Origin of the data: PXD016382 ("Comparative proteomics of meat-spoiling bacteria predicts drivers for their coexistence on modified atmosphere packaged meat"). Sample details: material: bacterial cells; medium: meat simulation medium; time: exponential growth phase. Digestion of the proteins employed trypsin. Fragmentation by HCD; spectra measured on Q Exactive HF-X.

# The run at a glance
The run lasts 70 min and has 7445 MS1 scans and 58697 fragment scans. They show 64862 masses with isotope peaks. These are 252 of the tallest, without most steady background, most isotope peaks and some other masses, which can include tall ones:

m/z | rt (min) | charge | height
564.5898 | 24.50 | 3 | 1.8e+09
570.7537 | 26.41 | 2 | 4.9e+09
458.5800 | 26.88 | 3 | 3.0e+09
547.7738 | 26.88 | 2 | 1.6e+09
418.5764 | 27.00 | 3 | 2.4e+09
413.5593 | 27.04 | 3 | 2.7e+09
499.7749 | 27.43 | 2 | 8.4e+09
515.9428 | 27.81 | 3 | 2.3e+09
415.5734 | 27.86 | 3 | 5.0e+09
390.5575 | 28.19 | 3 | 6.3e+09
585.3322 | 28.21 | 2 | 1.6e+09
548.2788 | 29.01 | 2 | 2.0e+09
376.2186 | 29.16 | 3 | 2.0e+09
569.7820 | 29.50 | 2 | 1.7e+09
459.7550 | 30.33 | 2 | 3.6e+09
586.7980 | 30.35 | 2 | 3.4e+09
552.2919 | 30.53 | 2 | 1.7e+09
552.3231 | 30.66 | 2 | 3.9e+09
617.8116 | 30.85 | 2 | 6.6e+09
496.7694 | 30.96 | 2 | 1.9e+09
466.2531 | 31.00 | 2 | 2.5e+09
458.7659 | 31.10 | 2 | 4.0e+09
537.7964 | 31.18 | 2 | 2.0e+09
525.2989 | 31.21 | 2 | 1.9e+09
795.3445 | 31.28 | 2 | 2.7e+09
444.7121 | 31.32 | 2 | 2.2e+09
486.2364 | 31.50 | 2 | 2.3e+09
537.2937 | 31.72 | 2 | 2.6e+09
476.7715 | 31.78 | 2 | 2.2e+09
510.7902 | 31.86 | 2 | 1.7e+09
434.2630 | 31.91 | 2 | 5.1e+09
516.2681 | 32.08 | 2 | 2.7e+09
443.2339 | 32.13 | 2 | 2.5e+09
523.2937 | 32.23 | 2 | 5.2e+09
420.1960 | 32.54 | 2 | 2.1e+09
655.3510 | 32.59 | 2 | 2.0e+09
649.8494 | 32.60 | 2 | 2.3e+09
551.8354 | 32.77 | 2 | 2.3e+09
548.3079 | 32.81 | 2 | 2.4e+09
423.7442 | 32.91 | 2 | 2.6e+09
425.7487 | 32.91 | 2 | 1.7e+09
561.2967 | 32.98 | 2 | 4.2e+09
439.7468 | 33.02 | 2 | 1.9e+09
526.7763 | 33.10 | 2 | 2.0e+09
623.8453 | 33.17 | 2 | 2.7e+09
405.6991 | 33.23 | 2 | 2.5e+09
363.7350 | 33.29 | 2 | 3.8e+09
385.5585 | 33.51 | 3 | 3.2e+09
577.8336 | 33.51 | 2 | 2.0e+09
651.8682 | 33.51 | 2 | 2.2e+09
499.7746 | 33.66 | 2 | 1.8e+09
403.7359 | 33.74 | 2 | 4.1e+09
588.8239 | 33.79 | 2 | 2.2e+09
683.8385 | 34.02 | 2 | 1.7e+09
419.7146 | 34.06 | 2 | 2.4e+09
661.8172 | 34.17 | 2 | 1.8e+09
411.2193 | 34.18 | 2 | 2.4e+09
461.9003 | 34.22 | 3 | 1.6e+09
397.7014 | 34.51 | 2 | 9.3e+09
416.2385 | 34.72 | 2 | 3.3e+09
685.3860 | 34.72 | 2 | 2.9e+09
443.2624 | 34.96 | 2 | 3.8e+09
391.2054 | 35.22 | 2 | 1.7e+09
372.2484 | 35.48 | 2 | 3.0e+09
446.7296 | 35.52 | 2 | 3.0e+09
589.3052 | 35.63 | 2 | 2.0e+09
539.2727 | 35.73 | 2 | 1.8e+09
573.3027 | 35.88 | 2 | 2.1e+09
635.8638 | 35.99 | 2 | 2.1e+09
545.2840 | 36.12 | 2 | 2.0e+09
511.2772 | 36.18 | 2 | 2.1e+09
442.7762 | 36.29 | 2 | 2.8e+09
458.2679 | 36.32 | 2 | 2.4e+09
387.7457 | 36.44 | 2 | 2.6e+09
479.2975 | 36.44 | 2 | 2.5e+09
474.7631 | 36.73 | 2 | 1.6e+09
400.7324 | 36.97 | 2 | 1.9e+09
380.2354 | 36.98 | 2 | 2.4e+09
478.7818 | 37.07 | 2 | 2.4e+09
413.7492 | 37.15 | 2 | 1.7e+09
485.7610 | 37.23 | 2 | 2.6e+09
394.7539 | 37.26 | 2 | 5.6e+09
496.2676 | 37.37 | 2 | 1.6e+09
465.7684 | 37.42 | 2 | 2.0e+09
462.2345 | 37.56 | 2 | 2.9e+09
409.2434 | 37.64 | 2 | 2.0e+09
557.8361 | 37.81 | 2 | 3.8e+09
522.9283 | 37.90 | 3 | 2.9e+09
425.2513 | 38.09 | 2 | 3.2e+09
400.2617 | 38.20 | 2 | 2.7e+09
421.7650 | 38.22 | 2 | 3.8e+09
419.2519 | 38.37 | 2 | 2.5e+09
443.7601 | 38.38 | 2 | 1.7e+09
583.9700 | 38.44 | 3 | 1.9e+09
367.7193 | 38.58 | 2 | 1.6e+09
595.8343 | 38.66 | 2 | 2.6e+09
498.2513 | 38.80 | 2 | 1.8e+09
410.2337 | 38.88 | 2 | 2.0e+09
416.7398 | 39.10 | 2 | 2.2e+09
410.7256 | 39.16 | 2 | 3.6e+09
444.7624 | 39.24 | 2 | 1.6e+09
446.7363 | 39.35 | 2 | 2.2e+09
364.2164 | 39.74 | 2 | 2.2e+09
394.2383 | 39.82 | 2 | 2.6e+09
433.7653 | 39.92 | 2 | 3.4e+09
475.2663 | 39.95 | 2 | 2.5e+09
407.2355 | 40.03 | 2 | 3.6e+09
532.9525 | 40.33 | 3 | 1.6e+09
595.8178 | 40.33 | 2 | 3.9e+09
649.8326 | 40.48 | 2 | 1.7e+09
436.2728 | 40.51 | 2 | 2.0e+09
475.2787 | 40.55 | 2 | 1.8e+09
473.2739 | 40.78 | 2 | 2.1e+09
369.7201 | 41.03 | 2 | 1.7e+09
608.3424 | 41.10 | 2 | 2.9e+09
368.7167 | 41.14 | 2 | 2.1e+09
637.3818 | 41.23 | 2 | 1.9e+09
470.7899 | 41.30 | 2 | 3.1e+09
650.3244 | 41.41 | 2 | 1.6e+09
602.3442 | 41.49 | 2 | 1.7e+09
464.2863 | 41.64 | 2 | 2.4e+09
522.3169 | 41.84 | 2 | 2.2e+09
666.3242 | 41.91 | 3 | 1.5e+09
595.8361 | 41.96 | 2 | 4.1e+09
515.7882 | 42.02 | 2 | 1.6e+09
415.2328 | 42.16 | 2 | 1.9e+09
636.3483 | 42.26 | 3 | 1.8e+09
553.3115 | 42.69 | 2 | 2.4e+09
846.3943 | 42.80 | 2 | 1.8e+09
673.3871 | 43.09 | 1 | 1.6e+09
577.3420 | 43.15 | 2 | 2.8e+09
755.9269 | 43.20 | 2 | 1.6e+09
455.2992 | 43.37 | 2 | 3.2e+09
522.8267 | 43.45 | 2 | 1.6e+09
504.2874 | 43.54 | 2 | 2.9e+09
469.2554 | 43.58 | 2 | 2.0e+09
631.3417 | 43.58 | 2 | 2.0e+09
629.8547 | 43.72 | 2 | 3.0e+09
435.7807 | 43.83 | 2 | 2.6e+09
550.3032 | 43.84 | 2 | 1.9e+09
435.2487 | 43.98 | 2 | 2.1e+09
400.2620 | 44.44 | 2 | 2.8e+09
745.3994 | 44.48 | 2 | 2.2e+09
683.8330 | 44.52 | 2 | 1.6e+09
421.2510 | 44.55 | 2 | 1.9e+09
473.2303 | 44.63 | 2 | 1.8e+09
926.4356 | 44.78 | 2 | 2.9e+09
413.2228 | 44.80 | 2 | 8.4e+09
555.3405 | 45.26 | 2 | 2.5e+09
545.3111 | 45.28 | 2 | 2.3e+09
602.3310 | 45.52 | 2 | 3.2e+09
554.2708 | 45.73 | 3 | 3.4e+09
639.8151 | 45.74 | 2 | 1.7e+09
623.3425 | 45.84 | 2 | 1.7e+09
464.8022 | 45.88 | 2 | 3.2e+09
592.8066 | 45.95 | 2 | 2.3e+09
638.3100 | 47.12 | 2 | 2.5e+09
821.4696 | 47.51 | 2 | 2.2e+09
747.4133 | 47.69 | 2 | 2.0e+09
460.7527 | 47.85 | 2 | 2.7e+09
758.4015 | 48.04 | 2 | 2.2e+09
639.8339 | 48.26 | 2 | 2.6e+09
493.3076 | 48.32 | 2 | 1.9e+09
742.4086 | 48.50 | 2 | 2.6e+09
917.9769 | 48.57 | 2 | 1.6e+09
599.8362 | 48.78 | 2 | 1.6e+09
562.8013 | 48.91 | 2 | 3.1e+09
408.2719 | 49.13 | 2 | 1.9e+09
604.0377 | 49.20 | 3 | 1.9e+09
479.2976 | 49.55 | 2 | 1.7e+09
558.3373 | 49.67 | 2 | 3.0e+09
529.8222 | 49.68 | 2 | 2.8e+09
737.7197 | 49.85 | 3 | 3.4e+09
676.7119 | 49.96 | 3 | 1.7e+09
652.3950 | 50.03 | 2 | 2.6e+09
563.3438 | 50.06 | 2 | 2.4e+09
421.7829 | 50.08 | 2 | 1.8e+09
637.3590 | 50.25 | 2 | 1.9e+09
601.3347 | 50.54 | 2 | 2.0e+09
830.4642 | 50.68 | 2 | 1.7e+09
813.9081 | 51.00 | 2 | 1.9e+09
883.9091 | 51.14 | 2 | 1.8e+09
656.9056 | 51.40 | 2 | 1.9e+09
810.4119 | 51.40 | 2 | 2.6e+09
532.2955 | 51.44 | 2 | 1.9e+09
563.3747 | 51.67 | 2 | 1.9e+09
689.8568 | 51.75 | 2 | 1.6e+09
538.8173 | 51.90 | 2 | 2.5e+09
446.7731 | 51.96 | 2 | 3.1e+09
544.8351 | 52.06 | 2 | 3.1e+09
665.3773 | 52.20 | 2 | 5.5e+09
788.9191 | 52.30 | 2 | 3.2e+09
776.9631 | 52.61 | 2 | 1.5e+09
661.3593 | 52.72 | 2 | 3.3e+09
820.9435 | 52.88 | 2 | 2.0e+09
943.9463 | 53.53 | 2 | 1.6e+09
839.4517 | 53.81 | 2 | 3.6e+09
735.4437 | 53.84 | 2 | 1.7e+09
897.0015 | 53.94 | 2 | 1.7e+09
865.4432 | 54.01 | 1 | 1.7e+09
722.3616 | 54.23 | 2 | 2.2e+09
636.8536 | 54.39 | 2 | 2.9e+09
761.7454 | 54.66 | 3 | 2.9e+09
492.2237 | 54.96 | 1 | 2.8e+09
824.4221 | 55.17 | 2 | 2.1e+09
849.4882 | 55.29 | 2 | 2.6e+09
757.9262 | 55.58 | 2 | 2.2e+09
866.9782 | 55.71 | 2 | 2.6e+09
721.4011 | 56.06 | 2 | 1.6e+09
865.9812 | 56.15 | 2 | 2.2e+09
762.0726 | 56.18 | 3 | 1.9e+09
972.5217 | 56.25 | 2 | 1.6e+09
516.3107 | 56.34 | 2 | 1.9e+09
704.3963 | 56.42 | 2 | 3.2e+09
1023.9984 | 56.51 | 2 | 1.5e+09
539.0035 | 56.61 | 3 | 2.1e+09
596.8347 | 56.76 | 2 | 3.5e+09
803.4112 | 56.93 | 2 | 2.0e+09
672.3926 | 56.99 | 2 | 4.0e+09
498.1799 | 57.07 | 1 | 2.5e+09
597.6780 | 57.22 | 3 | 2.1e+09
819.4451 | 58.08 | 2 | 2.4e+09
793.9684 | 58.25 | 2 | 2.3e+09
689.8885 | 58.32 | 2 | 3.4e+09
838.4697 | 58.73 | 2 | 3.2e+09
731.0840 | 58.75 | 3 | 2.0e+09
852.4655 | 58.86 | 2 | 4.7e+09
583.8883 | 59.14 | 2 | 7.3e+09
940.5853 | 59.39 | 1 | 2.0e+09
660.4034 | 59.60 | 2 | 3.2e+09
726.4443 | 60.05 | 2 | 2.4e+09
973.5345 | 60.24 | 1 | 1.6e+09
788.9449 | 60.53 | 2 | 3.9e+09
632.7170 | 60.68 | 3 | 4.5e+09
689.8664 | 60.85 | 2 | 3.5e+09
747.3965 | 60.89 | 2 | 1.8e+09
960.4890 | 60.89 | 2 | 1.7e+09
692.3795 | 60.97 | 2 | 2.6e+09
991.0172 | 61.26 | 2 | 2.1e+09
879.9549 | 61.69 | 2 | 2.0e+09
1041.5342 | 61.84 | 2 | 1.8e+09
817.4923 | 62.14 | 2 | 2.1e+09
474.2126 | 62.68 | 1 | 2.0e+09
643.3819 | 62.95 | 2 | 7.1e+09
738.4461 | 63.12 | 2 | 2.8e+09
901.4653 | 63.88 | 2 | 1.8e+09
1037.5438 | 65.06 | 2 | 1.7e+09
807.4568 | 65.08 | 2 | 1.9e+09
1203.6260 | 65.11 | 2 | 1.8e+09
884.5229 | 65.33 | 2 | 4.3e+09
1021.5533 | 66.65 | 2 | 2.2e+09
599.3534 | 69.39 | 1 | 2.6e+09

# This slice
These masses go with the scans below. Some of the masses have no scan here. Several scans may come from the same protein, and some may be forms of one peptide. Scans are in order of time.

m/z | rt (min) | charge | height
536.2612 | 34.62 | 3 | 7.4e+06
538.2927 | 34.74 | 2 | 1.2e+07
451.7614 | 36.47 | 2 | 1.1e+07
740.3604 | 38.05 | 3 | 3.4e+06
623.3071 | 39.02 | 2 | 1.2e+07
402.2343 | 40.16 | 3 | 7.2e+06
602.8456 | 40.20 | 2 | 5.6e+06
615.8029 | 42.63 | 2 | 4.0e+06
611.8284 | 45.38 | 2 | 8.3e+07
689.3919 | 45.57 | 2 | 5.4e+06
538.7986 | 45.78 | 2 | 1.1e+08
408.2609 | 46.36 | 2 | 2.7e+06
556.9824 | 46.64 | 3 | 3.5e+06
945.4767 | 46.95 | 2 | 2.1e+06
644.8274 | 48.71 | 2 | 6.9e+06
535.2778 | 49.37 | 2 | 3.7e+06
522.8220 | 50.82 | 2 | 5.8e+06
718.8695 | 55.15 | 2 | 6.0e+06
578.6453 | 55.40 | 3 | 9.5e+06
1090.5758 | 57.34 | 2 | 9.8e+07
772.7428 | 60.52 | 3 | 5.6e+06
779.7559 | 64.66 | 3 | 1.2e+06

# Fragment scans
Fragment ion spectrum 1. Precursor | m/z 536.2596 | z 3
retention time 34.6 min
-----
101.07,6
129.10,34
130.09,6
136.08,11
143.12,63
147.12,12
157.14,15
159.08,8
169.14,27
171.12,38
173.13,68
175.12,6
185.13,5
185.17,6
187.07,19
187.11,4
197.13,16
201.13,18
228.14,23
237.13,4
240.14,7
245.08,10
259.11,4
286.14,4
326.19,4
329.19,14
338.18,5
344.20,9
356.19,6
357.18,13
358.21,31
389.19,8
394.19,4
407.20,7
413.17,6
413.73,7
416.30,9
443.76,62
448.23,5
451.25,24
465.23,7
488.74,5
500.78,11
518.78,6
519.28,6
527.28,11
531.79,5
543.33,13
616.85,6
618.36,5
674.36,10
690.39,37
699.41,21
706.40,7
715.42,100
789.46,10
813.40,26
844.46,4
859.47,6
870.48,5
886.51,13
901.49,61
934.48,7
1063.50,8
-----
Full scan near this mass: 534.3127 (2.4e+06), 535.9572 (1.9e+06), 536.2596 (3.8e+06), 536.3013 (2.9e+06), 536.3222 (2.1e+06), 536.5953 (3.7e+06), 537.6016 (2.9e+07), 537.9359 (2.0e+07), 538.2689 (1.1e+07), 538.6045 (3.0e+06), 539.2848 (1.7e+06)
Peptide call: TVEDVSYPHTMAEK - 0.90
From: 3'-5' exonuclease DinG (dinG, A0A1D2LZY0)
Ions assigned:
y1-H2O 129.10
y1-NH3 130.09
imm(Y) 136.08
y1 147.12
a2 173.13
b2 201.13
y3-H2O 329.19
y7++ 407.20
y7 813.40
y9 1063.50

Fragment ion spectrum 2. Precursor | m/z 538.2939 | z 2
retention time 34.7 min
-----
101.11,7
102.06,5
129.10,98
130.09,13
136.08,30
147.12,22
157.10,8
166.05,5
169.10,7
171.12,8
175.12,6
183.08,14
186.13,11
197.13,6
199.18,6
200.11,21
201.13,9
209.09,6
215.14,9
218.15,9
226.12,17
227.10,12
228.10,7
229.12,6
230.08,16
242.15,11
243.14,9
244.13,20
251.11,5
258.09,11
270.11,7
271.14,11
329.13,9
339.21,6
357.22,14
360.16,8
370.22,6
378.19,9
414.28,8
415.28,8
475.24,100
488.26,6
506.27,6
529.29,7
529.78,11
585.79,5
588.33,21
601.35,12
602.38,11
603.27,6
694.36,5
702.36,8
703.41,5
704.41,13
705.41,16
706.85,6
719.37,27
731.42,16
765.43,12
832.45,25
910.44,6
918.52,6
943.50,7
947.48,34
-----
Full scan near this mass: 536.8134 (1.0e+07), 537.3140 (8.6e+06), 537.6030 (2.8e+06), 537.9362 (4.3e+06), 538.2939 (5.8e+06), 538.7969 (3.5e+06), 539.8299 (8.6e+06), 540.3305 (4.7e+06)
Peptide call: KDIMLPC[+57.0215]AK - 0.99
From: 3-deoxy-D-arabino-heptulosonate 7-phosphate synthase chorismate mutase-isozyme 3 (aroX, A0A1D2KA86)
Ions assigned:
a1 101.11
y1-H2O 129.10
y1-NH3 130.09
y1 147.12
y2-NH3 201.13
y2 218.15
b2-H2O 226.12
b2-NH3 227.10
internal-DI 229.12
b2 244.13
internal-PC[+57.0215] 258.09
internal-PC[+57.0215]A 329.13
b3-H2O 339.21
b3 357.22
internal-DIM 360.16
y3 378.19
y4 475.24
b4 488.26
p-H2O++ 529.29
p-NH3++ 529.78
y5 588.33
b5 601.35
y6 719.37
y7 832.45
y8 947.48

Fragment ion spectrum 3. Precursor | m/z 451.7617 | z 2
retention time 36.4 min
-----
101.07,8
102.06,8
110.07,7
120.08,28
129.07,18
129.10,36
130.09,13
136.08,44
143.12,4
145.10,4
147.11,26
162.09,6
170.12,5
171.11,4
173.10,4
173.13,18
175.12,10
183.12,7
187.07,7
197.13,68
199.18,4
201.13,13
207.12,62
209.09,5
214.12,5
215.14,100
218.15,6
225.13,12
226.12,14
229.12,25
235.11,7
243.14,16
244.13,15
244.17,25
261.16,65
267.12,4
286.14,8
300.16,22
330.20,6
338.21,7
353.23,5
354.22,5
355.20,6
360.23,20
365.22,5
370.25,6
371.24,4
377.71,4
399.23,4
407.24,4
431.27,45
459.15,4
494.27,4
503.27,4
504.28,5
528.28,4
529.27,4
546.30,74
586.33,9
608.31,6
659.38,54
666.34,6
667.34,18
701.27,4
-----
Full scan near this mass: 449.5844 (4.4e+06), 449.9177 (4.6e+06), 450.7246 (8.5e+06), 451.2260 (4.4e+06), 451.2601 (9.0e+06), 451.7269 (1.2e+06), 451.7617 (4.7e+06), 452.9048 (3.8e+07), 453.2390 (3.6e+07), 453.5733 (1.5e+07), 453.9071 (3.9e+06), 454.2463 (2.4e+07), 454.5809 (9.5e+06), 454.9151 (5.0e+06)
Peptide call: EILDAVNK at M+1 - 0.99
From: 3-deoxy-D-arabino-heptulosonate 7-phosphate synthase chorismate mutase-isozyme 3 (aroX, A0A1D2KA86)
Ions assigned:
a1 102.06
y1-H2O 129.10
y1-NH3 130.09
internal-AV-CO 143.12
y1 147.11
internal-AV 171.11
internal-DA 187.07
internal-LD-CO 201.13
internal-VN 214.12
a2 215.14
b2-H2O 225.13
internal-LD 229.12
b2 243.14
y2-NH3 244.13
y2 261.16
internal-DAV 286.14
internal-LDA 300.16
y6++ 330.20
b3-H2O 338.21
y3 360.23
internal-LDAV 399.23
y4 431.27
y5-H2O 528.28
y5-NH3 529.27
y5 546.30
y6 659.38

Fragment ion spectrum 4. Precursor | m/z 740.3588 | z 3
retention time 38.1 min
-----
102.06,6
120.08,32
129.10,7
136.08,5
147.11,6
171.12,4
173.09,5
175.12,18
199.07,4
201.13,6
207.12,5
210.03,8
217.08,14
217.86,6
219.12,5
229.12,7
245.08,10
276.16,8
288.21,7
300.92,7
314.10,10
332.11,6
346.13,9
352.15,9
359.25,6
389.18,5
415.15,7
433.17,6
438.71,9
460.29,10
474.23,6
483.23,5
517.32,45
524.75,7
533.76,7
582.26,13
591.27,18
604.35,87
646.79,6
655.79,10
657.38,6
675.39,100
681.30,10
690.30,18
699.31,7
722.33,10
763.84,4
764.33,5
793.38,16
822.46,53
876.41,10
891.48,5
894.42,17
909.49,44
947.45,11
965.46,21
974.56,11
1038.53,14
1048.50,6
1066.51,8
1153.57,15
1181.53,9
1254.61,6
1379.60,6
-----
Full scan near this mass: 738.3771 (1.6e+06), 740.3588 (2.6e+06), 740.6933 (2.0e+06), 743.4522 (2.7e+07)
Peptide call: IGANHNDATATDESFASGTAIR - 0.99
From: a variant or close relative of tRNA(Met) cytidine acetate ligase (tmcAL, A0A2X0QKS4)
Ions assigned:
imm(E) 102.06
imm(F) 120.08
b2 171.12
internal-AT 173.09
y1 175.12
internal-TD-H2O 199.07
internal-TD 217.08
internal-FA 219.12
internal-DE 245.08
y2 288.21
internal-DES-H2O 314.10
internal-DES 332.11
internal-TDE 346.13
y3 359.25
b9-H2O++ 438.71
y4 460.29
b10-H2O++ 474.23
b10++ 483.23
y5 517.32
b11-H2O++ 524.75
b11++ 533.76
b12-H2O++ 582.26
b12++ 591.27
y6 604.35
b13-H2O++ 646.79
b13++ 655.79
y7-H2O 657.38
y7 675.39
b14-H2O++ 690.30
b14++ 699.31
b7 722.33
b15-H2O++ 763.84
b15-NH3++ 764.33
b8 793.38
y8 822.46
b9-H2O 876.41
y9-H2O 891.48
b9 894.42
y9 909.49
b10-H2O 947.45
b10 965.46
y10 1038.53
b11-H2O 1048.50
b11 1066.51
y11 1153.57
b12 1181.53
y12 1254.61
b14-H2O 1379.60

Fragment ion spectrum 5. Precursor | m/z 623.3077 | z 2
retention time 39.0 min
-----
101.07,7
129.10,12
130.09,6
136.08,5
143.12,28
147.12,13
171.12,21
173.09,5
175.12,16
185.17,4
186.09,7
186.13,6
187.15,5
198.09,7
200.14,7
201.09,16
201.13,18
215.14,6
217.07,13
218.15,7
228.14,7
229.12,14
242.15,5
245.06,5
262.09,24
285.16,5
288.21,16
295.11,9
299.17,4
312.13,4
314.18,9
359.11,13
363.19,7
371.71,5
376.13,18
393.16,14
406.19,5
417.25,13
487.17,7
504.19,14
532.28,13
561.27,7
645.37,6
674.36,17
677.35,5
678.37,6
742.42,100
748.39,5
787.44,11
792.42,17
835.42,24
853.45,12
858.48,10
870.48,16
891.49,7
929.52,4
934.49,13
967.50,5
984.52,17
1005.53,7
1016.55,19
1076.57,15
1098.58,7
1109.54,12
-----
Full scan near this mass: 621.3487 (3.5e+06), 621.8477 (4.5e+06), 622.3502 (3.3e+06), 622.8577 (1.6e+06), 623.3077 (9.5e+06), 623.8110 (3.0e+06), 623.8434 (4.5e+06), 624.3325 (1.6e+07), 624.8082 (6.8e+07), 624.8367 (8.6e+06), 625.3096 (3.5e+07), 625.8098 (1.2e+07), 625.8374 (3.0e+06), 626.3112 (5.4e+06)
Peptide call: M[+15.9949]NNQPLDELR - 0.99
From: 3-deoxy-D-arabino-heptulosonate 7-phosphate synthase chorismate mutase-isozyme 3 (aroX, A0A1D2KA86)
Ions assigned:
imm(Q) 101.07
y1 175.12
b2-CH4SO 198.09
internal-LD-CO 201.13
internal-LD 229.12
b2-NH3 245.06
b2 262.09
y2 288.21
b3-CH4SO 312.13
b3-NH3 359.11
y6++ 371.71
b3 376.13
y3 417.25
b4-NH3 487.17
b4 504.19
y4 532.28
y5 645.37
y6 742.42
y7-NH3 853.45
y7 870.48
y8-NH3 967.50
y8 984.52
y9 1098.58
Likely interfering peptide: AVANVNTTISEK/2 at m/z 623.84, with y1 147.12, b2 171.12, b3 242.15, y3 363.19, y6 678.37, y7 792.42, y8 891.49, y9 1005.53, y10 1076.57

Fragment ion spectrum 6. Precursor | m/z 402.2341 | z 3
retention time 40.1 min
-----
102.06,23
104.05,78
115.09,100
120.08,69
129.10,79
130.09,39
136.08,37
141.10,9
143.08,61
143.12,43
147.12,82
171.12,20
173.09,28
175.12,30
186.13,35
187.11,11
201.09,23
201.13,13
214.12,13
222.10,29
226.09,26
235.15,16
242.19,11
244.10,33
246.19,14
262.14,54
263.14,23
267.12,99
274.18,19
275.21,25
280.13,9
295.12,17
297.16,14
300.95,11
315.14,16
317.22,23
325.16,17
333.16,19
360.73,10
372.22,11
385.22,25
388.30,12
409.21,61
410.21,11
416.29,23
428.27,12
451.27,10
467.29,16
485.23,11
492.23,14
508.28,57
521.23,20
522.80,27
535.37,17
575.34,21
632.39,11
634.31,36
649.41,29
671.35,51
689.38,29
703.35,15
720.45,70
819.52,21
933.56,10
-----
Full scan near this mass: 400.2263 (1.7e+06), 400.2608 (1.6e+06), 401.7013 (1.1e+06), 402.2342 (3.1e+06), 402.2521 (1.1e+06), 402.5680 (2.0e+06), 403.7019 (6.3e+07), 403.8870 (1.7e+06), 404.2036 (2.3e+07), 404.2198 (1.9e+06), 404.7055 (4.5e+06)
Peptide call: AAENVANFLKK - 0.99
From: Single-stranded DNA-binding protein (ssbA, A0A1D2M051)
Ions assigned:
imm(E) 102.06
a2 115.09
imm(F) 120.08
y1-H2O 129.10
y1-NH3 130.09
b2 143.08
y1 147.12
y2 275.21
internal-AEN 315.14
internal-ANF 333.16
y6++ 360.73
y3 388.30
y8++ 467.29
y9-H2O++ 522.80
y4 535.37
y5-NH3 632.39
y5 649.41
y6 720.45
y7 819.52
y8 933.56

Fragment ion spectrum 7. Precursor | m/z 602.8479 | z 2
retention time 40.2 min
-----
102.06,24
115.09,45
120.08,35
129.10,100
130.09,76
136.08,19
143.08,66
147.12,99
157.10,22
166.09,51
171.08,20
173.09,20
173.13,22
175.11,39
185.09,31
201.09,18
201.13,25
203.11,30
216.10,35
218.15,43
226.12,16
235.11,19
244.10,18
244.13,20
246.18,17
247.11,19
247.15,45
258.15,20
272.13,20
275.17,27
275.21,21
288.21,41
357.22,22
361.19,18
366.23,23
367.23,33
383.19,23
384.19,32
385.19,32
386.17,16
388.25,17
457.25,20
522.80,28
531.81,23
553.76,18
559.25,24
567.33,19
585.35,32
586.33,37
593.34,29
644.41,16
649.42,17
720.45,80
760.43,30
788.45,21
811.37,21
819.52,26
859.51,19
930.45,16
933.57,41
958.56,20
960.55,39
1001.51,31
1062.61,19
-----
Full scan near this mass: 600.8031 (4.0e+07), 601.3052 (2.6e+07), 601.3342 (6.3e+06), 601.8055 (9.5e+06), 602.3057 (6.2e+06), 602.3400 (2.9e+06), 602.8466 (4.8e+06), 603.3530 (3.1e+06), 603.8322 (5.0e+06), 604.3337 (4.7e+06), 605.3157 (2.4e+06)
Same neutral mass as scan 6, in a different charge state and at about the same time. Shared peaks include scan 6's b2, y1, y2, y5, y6, y7 and y8.
Peptide call: AAENVANFLKK - 0.99
From: Single-stranded DNA-binding protein (ssbA, A0A1D2M051)
Ions assigned:
imm(E) 102.06
a2 115.09
imm(F) 120.08
y1-H2O 129.10
y1-NH3 130.09
b2 143.08
y1 147.12
a3 244.13
b3 272.13
y2 275.21
y9-H2O++ 522.80
y9++ 531.81
y10++ 567.33
y5 649.42
y6 720.45
y7 819.52
y8 933.57
y9 1062.61

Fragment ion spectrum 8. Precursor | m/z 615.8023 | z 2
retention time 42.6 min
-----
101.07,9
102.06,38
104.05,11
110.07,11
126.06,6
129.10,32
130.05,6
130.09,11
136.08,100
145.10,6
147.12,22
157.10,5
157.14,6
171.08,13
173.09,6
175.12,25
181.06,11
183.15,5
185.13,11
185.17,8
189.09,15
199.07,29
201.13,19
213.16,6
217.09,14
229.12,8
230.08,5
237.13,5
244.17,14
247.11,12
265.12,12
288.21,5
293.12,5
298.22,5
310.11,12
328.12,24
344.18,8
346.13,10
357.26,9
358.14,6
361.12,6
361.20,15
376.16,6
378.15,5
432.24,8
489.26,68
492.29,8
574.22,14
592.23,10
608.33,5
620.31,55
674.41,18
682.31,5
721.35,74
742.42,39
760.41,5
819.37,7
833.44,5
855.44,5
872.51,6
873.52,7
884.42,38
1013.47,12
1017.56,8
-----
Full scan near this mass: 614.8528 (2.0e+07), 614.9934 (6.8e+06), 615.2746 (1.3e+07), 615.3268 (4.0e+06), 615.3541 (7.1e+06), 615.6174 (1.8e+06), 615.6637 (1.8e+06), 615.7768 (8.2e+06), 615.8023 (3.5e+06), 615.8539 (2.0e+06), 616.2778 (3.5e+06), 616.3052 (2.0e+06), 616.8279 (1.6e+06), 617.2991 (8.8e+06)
Peptide call: none found

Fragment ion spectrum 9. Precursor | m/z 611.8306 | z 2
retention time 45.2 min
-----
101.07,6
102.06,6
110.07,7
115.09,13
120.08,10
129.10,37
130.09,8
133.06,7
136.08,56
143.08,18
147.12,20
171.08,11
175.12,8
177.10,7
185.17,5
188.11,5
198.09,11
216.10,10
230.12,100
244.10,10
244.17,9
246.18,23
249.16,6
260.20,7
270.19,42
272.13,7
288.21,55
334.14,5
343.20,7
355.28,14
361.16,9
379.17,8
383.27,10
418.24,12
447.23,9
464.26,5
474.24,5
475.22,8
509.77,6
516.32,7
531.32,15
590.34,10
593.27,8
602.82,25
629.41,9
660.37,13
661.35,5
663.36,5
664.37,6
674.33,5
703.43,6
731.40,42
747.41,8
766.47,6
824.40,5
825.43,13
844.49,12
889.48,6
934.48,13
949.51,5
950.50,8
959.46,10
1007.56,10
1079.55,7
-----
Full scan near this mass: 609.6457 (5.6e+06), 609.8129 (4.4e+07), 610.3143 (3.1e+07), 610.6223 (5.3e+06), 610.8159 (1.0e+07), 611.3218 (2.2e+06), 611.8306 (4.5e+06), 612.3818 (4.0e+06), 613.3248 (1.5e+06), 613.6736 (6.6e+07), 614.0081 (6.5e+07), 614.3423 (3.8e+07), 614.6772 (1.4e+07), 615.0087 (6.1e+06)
Peptide call: QSYIAEIGDVK - 0.99
From: 3-deoxy-D-arabino-heptulosonate 7-phosphate synthase chorismate mutase-isozyme 3 (aroX, A0A1D2KA86)
Ions assigned:
a1 101.07
imm(E) 102.06
y1-H2O 129.10
y1-NH3 130.09
imm(Y) 136.08
y1 147.12
a2 188.11
b2-H2O 198.09
b2 216.10
y2 246.18
internal-GDV 272.13
y3-H2O 343.20
b3-H2O 361.16
b3 379.17
y4 418.24
b4-H2O 474.24
b4-NH3 475.22
y5 531.32
p-H2O++ 602.82
y6 660.37
b6-H2O 674.33
y7 731.40
y8 844.49
b9-H2O 959.46
y9 1007.56

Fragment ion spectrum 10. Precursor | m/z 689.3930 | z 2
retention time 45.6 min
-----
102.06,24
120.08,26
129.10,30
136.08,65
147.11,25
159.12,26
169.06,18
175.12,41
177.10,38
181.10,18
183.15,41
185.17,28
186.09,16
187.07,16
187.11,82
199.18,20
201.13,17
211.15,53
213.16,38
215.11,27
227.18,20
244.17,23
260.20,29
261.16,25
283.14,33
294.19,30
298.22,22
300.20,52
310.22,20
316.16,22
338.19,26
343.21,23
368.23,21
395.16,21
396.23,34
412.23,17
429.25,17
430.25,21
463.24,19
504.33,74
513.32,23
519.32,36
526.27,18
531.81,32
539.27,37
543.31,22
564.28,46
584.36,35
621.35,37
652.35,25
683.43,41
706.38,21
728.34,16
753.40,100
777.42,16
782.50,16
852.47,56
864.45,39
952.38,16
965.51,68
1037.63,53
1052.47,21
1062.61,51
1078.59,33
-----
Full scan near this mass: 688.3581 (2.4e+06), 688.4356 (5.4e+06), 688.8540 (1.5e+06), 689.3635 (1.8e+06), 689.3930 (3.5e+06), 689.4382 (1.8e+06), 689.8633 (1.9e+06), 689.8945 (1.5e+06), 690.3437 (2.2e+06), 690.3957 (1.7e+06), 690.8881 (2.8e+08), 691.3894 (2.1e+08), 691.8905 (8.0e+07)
Peptide call: SVILTSATLTTDR - 0.99
From: 3'-5' exonuclease DinG (dinG, A0A1D2LZY0)
Ions assigned:
a2 159.12
y1 175.12
b2 187.11
b3 300.20
y6 706.38
y7 777.42
y8 864.45
y9 965.51
y10 1078.59

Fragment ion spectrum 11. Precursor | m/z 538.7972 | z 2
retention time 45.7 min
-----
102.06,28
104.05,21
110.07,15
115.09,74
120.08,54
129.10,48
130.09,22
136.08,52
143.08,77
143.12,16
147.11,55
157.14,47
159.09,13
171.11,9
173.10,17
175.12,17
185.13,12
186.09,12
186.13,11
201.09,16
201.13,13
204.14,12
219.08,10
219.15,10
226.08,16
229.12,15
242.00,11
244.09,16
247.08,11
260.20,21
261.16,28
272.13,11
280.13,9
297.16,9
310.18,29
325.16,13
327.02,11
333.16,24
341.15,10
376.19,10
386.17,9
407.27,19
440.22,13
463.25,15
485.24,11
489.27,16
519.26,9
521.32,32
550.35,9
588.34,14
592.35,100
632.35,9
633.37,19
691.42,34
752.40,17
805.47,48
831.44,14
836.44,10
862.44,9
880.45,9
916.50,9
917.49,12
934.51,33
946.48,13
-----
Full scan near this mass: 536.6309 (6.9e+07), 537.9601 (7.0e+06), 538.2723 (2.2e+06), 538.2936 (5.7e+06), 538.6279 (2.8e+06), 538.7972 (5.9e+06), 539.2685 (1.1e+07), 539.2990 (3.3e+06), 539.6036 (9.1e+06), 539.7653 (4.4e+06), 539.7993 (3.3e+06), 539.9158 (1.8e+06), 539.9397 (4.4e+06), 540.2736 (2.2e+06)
Against scan 6, the neutral mass is about 128.10 Da lighter. Shared peaks include that scan's b2 and y1. Shifted by that mass: that scan's y3 to 260.20 (y2 here), y4 to 407.27 (y3 here), y5 to 521.32 (y4 here), y6 to 592.35 (y5 here), y7 to 691.42 (y6 here).
Peptide call: AAENVANFLK - 0.99
From: Single-stranded DNA-binding protein (ssbA, A0A1D2M051)
Ions assigned:
imm(E) 102.06
a2 115.09
imm(F) 120.08
y1-H2O 129.10
y1-NH3 130.09
b2 143.08
internal-VA-CO 143.12
y1 147.11
internal-VA 171.11
internal-AE-CO 173.10
internal-AN 186.09
internal-AE 201.09
y2 260.20
b3 272.13
internal-ANF 333.16
y3 407.27
b5 485.24
y4 521.32
y5 592.35
y6 691.42
y7 805.47
y8-H2O 916.50
y8-NH3 917.49
y8 934.51
Likely interfering peptide: MDGWVLDNK/2 at m/z 539.26, with b2 247.08, y2 261.16, y3 376.19, y4 489.27, y5 588.34, y7 831.44, y8 946.48

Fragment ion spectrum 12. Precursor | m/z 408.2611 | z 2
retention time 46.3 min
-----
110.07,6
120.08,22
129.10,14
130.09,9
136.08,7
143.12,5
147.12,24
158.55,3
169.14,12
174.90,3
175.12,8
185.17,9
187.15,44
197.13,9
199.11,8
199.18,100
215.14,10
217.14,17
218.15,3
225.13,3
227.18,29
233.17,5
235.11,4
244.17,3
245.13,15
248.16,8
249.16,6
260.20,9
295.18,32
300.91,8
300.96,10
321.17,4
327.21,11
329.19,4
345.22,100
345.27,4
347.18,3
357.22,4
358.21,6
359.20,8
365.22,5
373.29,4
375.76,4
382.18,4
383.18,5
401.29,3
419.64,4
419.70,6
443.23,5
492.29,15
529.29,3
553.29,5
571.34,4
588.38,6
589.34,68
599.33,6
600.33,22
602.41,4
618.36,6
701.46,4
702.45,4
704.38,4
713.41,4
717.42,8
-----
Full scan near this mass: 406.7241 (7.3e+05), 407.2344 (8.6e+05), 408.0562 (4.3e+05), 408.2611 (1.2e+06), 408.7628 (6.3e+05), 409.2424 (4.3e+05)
Peptide call: LLPFPTK - 0.85
From: 3'-5' exonuclease DinG (dinG, A0A1D2LZY0)
Ions assigned:
imm(F) 120.08
y1-H2O 129.10
y1-NH3 130.09
y1 147.12
internal-PT 199.11
a2 199.18
internal-PF-CO 217.14
b2 227.18
internal-PF 245.13
y2 248.16
y5++ 295.18
y3-H2O 327.21
y3 345.22
y4 492.29
y5-H2O 571.34
y5 589.34

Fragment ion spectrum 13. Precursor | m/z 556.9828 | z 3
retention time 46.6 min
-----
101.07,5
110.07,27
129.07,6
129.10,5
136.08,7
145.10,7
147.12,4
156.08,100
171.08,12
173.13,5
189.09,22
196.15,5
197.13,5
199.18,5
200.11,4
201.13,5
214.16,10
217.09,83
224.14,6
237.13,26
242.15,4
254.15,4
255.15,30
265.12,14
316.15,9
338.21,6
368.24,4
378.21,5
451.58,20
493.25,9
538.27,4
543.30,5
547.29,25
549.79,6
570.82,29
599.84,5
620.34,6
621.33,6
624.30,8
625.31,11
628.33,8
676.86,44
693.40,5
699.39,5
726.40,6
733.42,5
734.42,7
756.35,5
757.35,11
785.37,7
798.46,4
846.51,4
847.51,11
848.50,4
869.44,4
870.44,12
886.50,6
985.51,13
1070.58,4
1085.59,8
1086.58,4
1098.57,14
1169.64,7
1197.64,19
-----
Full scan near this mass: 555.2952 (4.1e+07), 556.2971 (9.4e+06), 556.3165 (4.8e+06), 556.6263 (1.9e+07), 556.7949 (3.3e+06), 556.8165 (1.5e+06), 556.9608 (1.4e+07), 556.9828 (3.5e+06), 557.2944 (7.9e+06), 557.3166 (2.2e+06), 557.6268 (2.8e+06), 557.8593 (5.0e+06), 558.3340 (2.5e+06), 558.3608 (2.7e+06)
Peptide call: ATVAQLPDHIVVSYR - 0.60
From: 3'-5' exonuclease DinG (dinG, A0A1D2LZY0), if the peptide is right
Ions assigned:
imm(H) 110.07
imm(Y) 136.08
a2 145.10
b3-H2O 254.15
y9++ 543.30
y10++ 599.84
y12++ 699.39
y9 1085.59

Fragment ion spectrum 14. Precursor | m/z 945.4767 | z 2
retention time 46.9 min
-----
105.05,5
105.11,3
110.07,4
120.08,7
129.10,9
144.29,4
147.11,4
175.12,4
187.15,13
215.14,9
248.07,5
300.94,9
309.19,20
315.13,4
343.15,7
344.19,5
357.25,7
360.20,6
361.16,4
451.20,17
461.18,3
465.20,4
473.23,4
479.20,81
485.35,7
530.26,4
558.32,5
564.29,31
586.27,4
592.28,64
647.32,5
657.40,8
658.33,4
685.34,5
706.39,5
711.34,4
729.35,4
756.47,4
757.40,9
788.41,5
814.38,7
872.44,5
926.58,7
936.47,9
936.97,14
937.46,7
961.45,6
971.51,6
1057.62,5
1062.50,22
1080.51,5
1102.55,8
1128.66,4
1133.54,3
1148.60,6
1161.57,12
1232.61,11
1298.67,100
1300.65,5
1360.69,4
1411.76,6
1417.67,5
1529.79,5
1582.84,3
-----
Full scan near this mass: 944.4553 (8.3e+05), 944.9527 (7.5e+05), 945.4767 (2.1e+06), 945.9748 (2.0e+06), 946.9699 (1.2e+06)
Peptide call: [-17.0265]-QETHLPVMVDVTHSTGR - 0.90
From: 3-deoxy-D-arabino-heptulosonate 7-phosphate synthase chorismate mutase-isozyme 3 (aroX, A0A1D2KA86)
Ions assigned:
imm(H) 110.07
y1 175.12
a4 451.20
b4-H2O 461.18
b4 479.20
a5 564.29
b5 592.28
y6 658.33
y13++ 706.39
y7 757.40
b7 788.41
y8 872.44
p-H2O++ 936.47
p-NH3++ 936.97
y9 971.51
y10 1102.55
b10 1133.54
b11 1232.61
y12 1298.67
y13 1411.76

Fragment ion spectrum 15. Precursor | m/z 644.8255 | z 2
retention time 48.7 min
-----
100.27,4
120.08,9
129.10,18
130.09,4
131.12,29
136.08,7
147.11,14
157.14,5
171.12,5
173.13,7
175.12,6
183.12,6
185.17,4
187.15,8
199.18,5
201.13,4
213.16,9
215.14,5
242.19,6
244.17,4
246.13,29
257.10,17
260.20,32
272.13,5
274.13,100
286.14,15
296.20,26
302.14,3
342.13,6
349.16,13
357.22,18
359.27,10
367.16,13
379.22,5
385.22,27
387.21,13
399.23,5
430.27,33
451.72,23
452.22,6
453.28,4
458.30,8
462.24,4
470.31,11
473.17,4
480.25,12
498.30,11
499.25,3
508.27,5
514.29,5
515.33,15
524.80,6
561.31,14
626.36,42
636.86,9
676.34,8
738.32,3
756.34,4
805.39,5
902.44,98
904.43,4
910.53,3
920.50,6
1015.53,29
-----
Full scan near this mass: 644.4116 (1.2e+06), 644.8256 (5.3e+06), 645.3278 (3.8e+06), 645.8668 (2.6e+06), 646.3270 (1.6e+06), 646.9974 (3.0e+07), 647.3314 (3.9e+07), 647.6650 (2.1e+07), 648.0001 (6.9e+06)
Peptide call: LC[+57.0215]LPEDMPSVK - 0.99
From: 3'-5' exonuclease DinG (dinG, A0A1D2LZY0)
Ions assigned:
y1-H2O 129.10
y1-NH3 130.09
y1 147.11
a2 246.13
b2 274.13
internal-PED 342.13
b3 387.21
y4 430.27
y8++ 451.72
internal-PEDM 473.17
y9++ 508.27
y5 561.31
y6 676.34
y7 805.39
y8 902.44
y9 1015.53

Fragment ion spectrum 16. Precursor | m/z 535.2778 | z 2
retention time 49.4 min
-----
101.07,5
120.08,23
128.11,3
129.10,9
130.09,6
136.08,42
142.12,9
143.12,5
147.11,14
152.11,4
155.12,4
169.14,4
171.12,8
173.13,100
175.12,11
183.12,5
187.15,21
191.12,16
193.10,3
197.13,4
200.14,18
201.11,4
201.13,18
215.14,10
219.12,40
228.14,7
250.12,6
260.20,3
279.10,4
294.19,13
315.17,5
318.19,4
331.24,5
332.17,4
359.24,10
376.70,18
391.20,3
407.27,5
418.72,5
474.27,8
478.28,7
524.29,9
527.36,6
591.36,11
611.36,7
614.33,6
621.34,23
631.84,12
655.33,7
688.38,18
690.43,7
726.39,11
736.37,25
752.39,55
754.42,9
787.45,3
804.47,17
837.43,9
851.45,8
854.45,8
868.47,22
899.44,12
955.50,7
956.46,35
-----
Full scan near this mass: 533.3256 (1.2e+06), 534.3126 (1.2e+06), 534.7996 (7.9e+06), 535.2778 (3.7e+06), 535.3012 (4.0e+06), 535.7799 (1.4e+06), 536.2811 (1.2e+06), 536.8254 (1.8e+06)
Peptide call: LGYDFDIAR - 0.99
From: 3'-5' exonuclease DinG (dinG, A0A1D2LZY0)
Ions assigned:
imm(F) 120.08
imm(Y) 136.08
a2 143.12
b2 171.12
y1 175.12
y3 359.24
y4 474.27
y5 621.34
y6 736.37
y7 899.44
y8 956.46
Likely interfering peptide: SLNYLM[+15.9949]ALK/2 at m/z 534.80, with y1 147.11, b2 201.13, y2 260.20, b3 315.17, y3 331.24, y4 478.28, y5 591.36, y6 754.42, y7 868.47

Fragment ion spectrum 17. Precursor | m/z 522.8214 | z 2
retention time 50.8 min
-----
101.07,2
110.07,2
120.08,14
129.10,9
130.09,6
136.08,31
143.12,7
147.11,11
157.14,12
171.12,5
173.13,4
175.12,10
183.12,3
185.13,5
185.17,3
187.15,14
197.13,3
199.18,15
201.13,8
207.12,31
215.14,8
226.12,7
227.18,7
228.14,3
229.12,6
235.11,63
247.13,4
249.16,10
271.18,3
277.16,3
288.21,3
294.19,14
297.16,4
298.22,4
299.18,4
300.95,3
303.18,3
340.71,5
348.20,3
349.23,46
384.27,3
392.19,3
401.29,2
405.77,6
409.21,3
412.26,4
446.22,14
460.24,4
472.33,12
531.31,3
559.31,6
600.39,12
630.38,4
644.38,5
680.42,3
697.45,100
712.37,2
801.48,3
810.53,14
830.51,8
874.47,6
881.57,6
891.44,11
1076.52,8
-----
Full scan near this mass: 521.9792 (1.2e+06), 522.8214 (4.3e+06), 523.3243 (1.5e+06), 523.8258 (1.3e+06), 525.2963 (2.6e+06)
Peptide call: YALPQAILR - 0.99
From: 3'-5' exonuclease DinG (dinG, A0A1D2LZY0)
Ions assigned:
imm(Q) 101.07
imm(Y) 136.08
internal-AL-CO 157.14
y1 175.12
internal-AL 185.13
internal-IL-CO 199.18
a2 207.12
internal-PQ 226.12
internal-IL 227.18
b2 235.11
y2-NH3 271.18
y2 288.21
internal-PQA 297.16
internal-AIL 298.22
y6-NH3++ 340.71
b3 348.20
y6++ 349.23
y3-NH3 384.27
y3 401.29
y7++ 405.77
y4 472.33
y5 600.39
y6-NH3 680.42
y6 697.45
y7 810.53
y8 881.57

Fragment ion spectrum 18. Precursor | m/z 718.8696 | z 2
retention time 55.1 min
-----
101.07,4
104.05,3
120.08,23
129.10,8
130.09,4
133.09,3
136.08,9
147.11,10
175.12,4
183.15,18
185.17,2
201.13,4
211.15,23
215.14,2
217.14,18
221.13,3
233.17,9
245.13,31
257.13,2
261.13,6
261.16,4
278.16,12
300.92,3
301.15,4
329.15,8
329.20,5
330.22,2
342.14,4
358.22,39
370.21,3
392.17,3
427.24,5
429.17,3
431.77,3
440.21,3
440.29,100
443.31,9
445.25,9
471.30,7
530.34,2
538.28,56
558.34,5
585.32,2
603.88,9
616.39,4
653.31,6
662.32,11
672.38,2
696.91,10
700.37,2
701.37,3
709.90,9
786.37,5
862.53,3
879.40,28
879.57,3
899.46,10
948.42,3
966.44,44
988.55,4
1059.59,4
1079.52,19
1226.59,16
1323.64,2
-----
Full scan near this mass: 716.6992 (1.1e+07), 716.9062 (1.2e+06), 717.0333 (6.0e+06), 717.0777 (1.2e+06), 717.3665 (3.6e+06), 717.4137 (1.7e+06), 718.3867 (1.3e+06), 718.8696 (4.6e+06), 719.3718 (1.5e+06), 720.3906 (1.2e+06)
Peptide call: LPFISPEDPYMK - 0.99
From: 3'-5' exonuclease DinG (dinG, A0A1D2LZY0)
Ions assigned:
imm(M) 104.05
imm(F) 120.08
y1-H2O 129.10
y1-NH3 130.09
imm(Y) 136.08
y1 147.11
a2 183.15
internal-IS 201.13
b2 211.15
internal-PF-CO 217.14
internal-FI-CO 233.17
internal-PF 245.13
y2-NH3 261.13
internal-FI 261.16
y2 278.16
a3 330.22
internal-PED 342.14
b3 358.22
internal-PYM 392.17
internal-SPED 429.17
y7++ 440.21
a4 443.31
internal-PFIS 445.25
b4 471.30
a5 530.34
y4 538.28
b5 558.34
y5 653.31
y11++ 662.32
y7 879.40
b8 899.46
y8-H2O 948.42
y8 966.44
y9 1079.52
y10 1226.59
y11 1323.64

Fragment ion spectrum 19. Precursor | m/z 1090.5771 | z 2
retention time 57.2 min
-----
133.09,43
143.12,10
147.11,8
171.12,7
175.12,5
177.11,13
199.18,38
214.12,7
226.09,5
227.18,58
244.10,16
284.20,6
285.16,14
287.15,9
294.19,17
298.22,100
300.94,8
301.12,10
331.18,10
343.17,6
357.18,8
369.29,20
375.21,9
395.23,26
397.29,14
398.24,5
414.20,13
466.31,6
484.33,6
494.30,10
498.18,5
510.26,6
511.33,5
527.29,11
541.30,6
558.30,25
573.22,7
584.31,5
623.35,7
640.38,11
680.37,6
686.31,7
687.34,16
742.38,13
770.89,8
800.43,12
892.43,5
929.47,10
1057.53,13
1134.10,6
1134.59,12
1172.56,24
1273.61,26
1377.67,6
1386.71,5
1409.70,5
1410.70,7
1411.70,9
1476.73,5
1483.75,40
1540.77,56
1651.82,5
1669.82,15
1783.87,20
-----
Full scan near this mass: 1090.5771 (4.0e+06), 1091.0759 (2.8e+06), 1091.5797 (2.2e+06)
Peptide call: LIAVNEGPLTDQELEYTFK - 0.99
From: 3-deoxy-D-arabino-heptulosonate 7-phosphate synthase chorismate mutase-isozyme 3 (aroX, A0A1D2KA86)
Ions assigned:
internal-AV-CO 143.12
y1 147.11
internal-AV 171.12
a2 199.18
internal-VN 214.12
internal-NE-H2O 226.09
b2 227.18
internal-NE 244.10
internal-IAV 284.20
internal-AVN 285.16
y2 294.19
b3 298.22
internal-NEG 301.12
internal-VNE 343.17
a4 369.29
y3 395.23
b4 397.29
internal-IAVN 398.24
internal-AVNE 414.20
b5-NH3 494.30
b5 511.33
y4 558.30
b6-NH3 623.35
b6 640.38
b7-NH3 680.37
y5 687.34
y12++ 742.38
y13++ 770.89
y6 800.43
y15++ 892.43
y7 929.47
y8 1057.53
y9 1172.56
y10 1273.61
y12 1483.75
y13 1540.77
y14-H2O 1651.82
y14 1669.82
y15 1783.87

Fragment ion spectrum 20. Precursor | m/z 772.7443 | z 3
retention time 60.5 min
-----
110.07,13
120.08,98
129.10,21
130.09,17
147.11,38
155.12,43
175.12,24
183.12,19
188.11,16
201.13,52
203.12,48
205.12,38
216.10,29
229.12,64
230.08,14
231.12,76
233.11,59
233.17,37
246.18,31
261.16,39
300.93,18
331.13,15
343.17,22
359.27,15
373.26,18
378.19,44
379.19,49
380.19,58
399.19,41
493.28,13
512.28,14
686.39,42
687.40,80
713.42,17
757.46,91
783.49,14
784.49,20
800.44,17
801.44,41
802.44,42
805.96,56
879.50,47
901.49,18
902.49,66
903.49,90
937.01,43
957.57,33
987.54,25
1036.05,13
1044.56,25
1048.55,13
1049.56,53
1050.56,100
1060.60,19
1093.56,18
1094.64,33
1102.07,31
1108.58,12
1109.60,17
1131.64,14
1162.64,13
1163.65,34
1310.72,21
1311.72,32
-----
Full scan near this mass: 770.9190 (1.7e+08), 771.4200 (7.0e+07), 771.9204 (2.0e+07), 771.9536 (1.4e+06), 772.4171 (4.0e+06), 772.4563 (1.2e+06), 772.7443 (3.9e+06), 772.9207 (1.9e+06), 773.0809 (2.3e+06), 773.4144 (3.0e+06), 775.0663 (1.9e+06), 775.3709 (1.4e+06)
Peptide call: IDNTDFGQAFLHSIPSVDIVK - 0.99
From: 3'-5' exonuclease DinG (dinG, A0A1D2LZY0)
Ions assigned:
imm(H) 110.07
imm(F) 120.08
y1-H2O 129.10
y1-NH3 130.09
y1 147.11
a2 201.13
b2 229.12
y2 246.18
internal-DNT 331.13
b3 343.17
y3 359.27
internal-PSVD 399.19
internal-PSVDI 512.28
y13++ 713.42
y7 757.46
y15++ 805.96
y16++ 879.50
y17++ 937.01
y9 957.57
y18++ 987.54
y19-NH3++ 1036.05
y19++ 1044.56
y20-NH3++ 1093.56
y10 1094.64
y20++ 1102.07

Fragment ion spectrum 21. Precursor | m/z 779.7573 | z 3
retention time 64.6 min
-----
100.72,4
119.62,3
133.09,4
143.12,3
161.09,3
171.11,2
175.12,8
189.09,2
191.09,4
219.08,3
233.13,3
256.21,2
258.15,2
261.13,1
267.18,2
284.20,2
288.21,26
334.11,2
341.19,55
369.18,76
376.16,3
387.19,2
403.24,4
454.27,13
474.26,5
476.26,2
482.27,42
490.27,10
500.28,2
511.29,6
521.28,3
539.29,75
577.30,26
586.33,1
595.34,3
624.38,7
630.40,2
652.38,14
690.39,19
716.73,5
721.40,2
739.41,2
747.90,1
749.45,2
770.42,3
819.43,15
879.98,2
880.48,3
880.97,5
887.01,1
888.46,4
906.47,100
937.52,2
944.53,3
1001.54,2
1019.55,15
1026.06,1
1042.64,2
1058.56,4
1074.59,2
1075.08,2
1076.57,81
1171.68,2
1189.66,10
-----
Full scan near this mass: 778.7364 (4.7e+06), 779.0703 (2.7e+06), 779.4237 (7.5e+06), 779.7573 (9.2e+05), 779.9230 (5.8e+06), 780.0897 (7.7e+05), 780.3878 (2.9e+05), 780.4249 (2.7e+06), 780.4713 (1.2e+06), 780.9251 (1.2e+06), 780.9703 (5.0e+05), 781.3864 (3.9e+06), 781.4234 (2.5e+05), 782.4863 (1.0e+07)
Peptide call: TSPYDFQGLGVEGLEILDKVR at M+1 - 0.90
From: 3-deoxy-D-arabino-heptulosonate 7-phosphate synthase chorismate mutase-isozyme 3 (aroX, A0A1D2KA86)
Ions assigned:
a2 161.09
y1 175.12
b2 189.09
a3 258.15
y5 630.40
y19+++ 716.73
y14++ 749.45
y16++ 887.01
y17++ 944.53
y18++ 1026.06
y9 1042.64
y19++ 1074.59
y10 1171.68

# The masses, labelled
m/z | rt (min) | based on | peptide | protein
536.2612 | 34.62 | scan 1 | TVEDVSYPHTMAEK | dinG
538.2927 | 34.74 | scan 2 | KDIMLPC[+57.0215]AK | aroX
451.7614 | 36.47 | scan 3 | EILDAVNK at M+1 | aroX
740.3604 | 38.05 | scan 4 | IGANHNDATATDESFASGTAIR | a variant or close relative of tmcAL
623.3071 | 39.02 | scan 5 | M[+15.9949]NNQPLDELR | aroX
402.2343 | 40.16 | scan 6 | AAENVANFLKK | ssbA
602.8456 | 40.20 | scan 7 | AAENVANFLKK | ssbA
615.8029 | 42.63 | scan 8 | unknown | -
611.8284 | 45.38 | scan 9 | QSYIAEIGDVK | aroX
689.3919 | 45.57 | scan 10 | SVILTSATLTTDR | dinG
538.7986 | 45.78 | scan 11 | AAENVANFLK | ssbA
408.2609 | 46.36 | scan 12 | LLPFPTK | dinG
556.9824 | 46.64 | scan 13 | ATVAQLPDHIVVSYR (uncertain) | dinG, if the peptide is right
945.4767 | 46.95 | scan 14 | [-17.0265]-QETHLPVMVDVTHSTGR | aroX
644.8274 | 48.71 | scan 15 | LC[+57.0215]LPEDMPSVK | dinG
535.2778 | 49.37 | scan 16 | LGYDFDIAR | dinG
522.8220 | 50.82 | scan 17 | YALPQAILR | dinG
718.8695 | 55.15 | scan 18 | LPFISPEDPYMK | dinG
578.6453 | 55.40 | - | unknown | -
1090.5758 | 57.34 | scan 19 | LIAVNEGPLTDQELEYTFK | aroX
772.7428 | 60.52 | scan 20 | IDNTDFGQAFLHSIPSVDIVK | dinG
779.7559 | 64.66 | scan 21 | TSPYDFQGLGVEGLEILDKVR at M+1 | aroX

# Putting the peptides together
- Scans 1, 10, 12, 15, 16, 17, 18 and 20: 8 peptides of 3'-5' exonuclease DinG (dinG, A0A1D2LZY0). These scans cover residues 108-116, 235-248, 335-341, 668-680, 713-723, 827-838, 855-863 and 888-908 of its 930 residues. Scan 13 may belong here too.
- Scans 2, 3, 5, 9, 14, 19 and 21: 7 peptides of 3-deoxy-D-arabino-heptulosonate 7-phosphate synthase chorismate mutase-isozyme 3 (aroX, A0A1D2KA86). These scans cover residues 1-10, 19-26, 28-38, 58-76, 158-178 and 284-309 of its 356 residues.
- Scans 6, 7 and 11: 2 peptides of Single-stranded DNA-binding protein (ssbA, A0A1D2M051). These scans cover residues 57-67 of its 179 residues.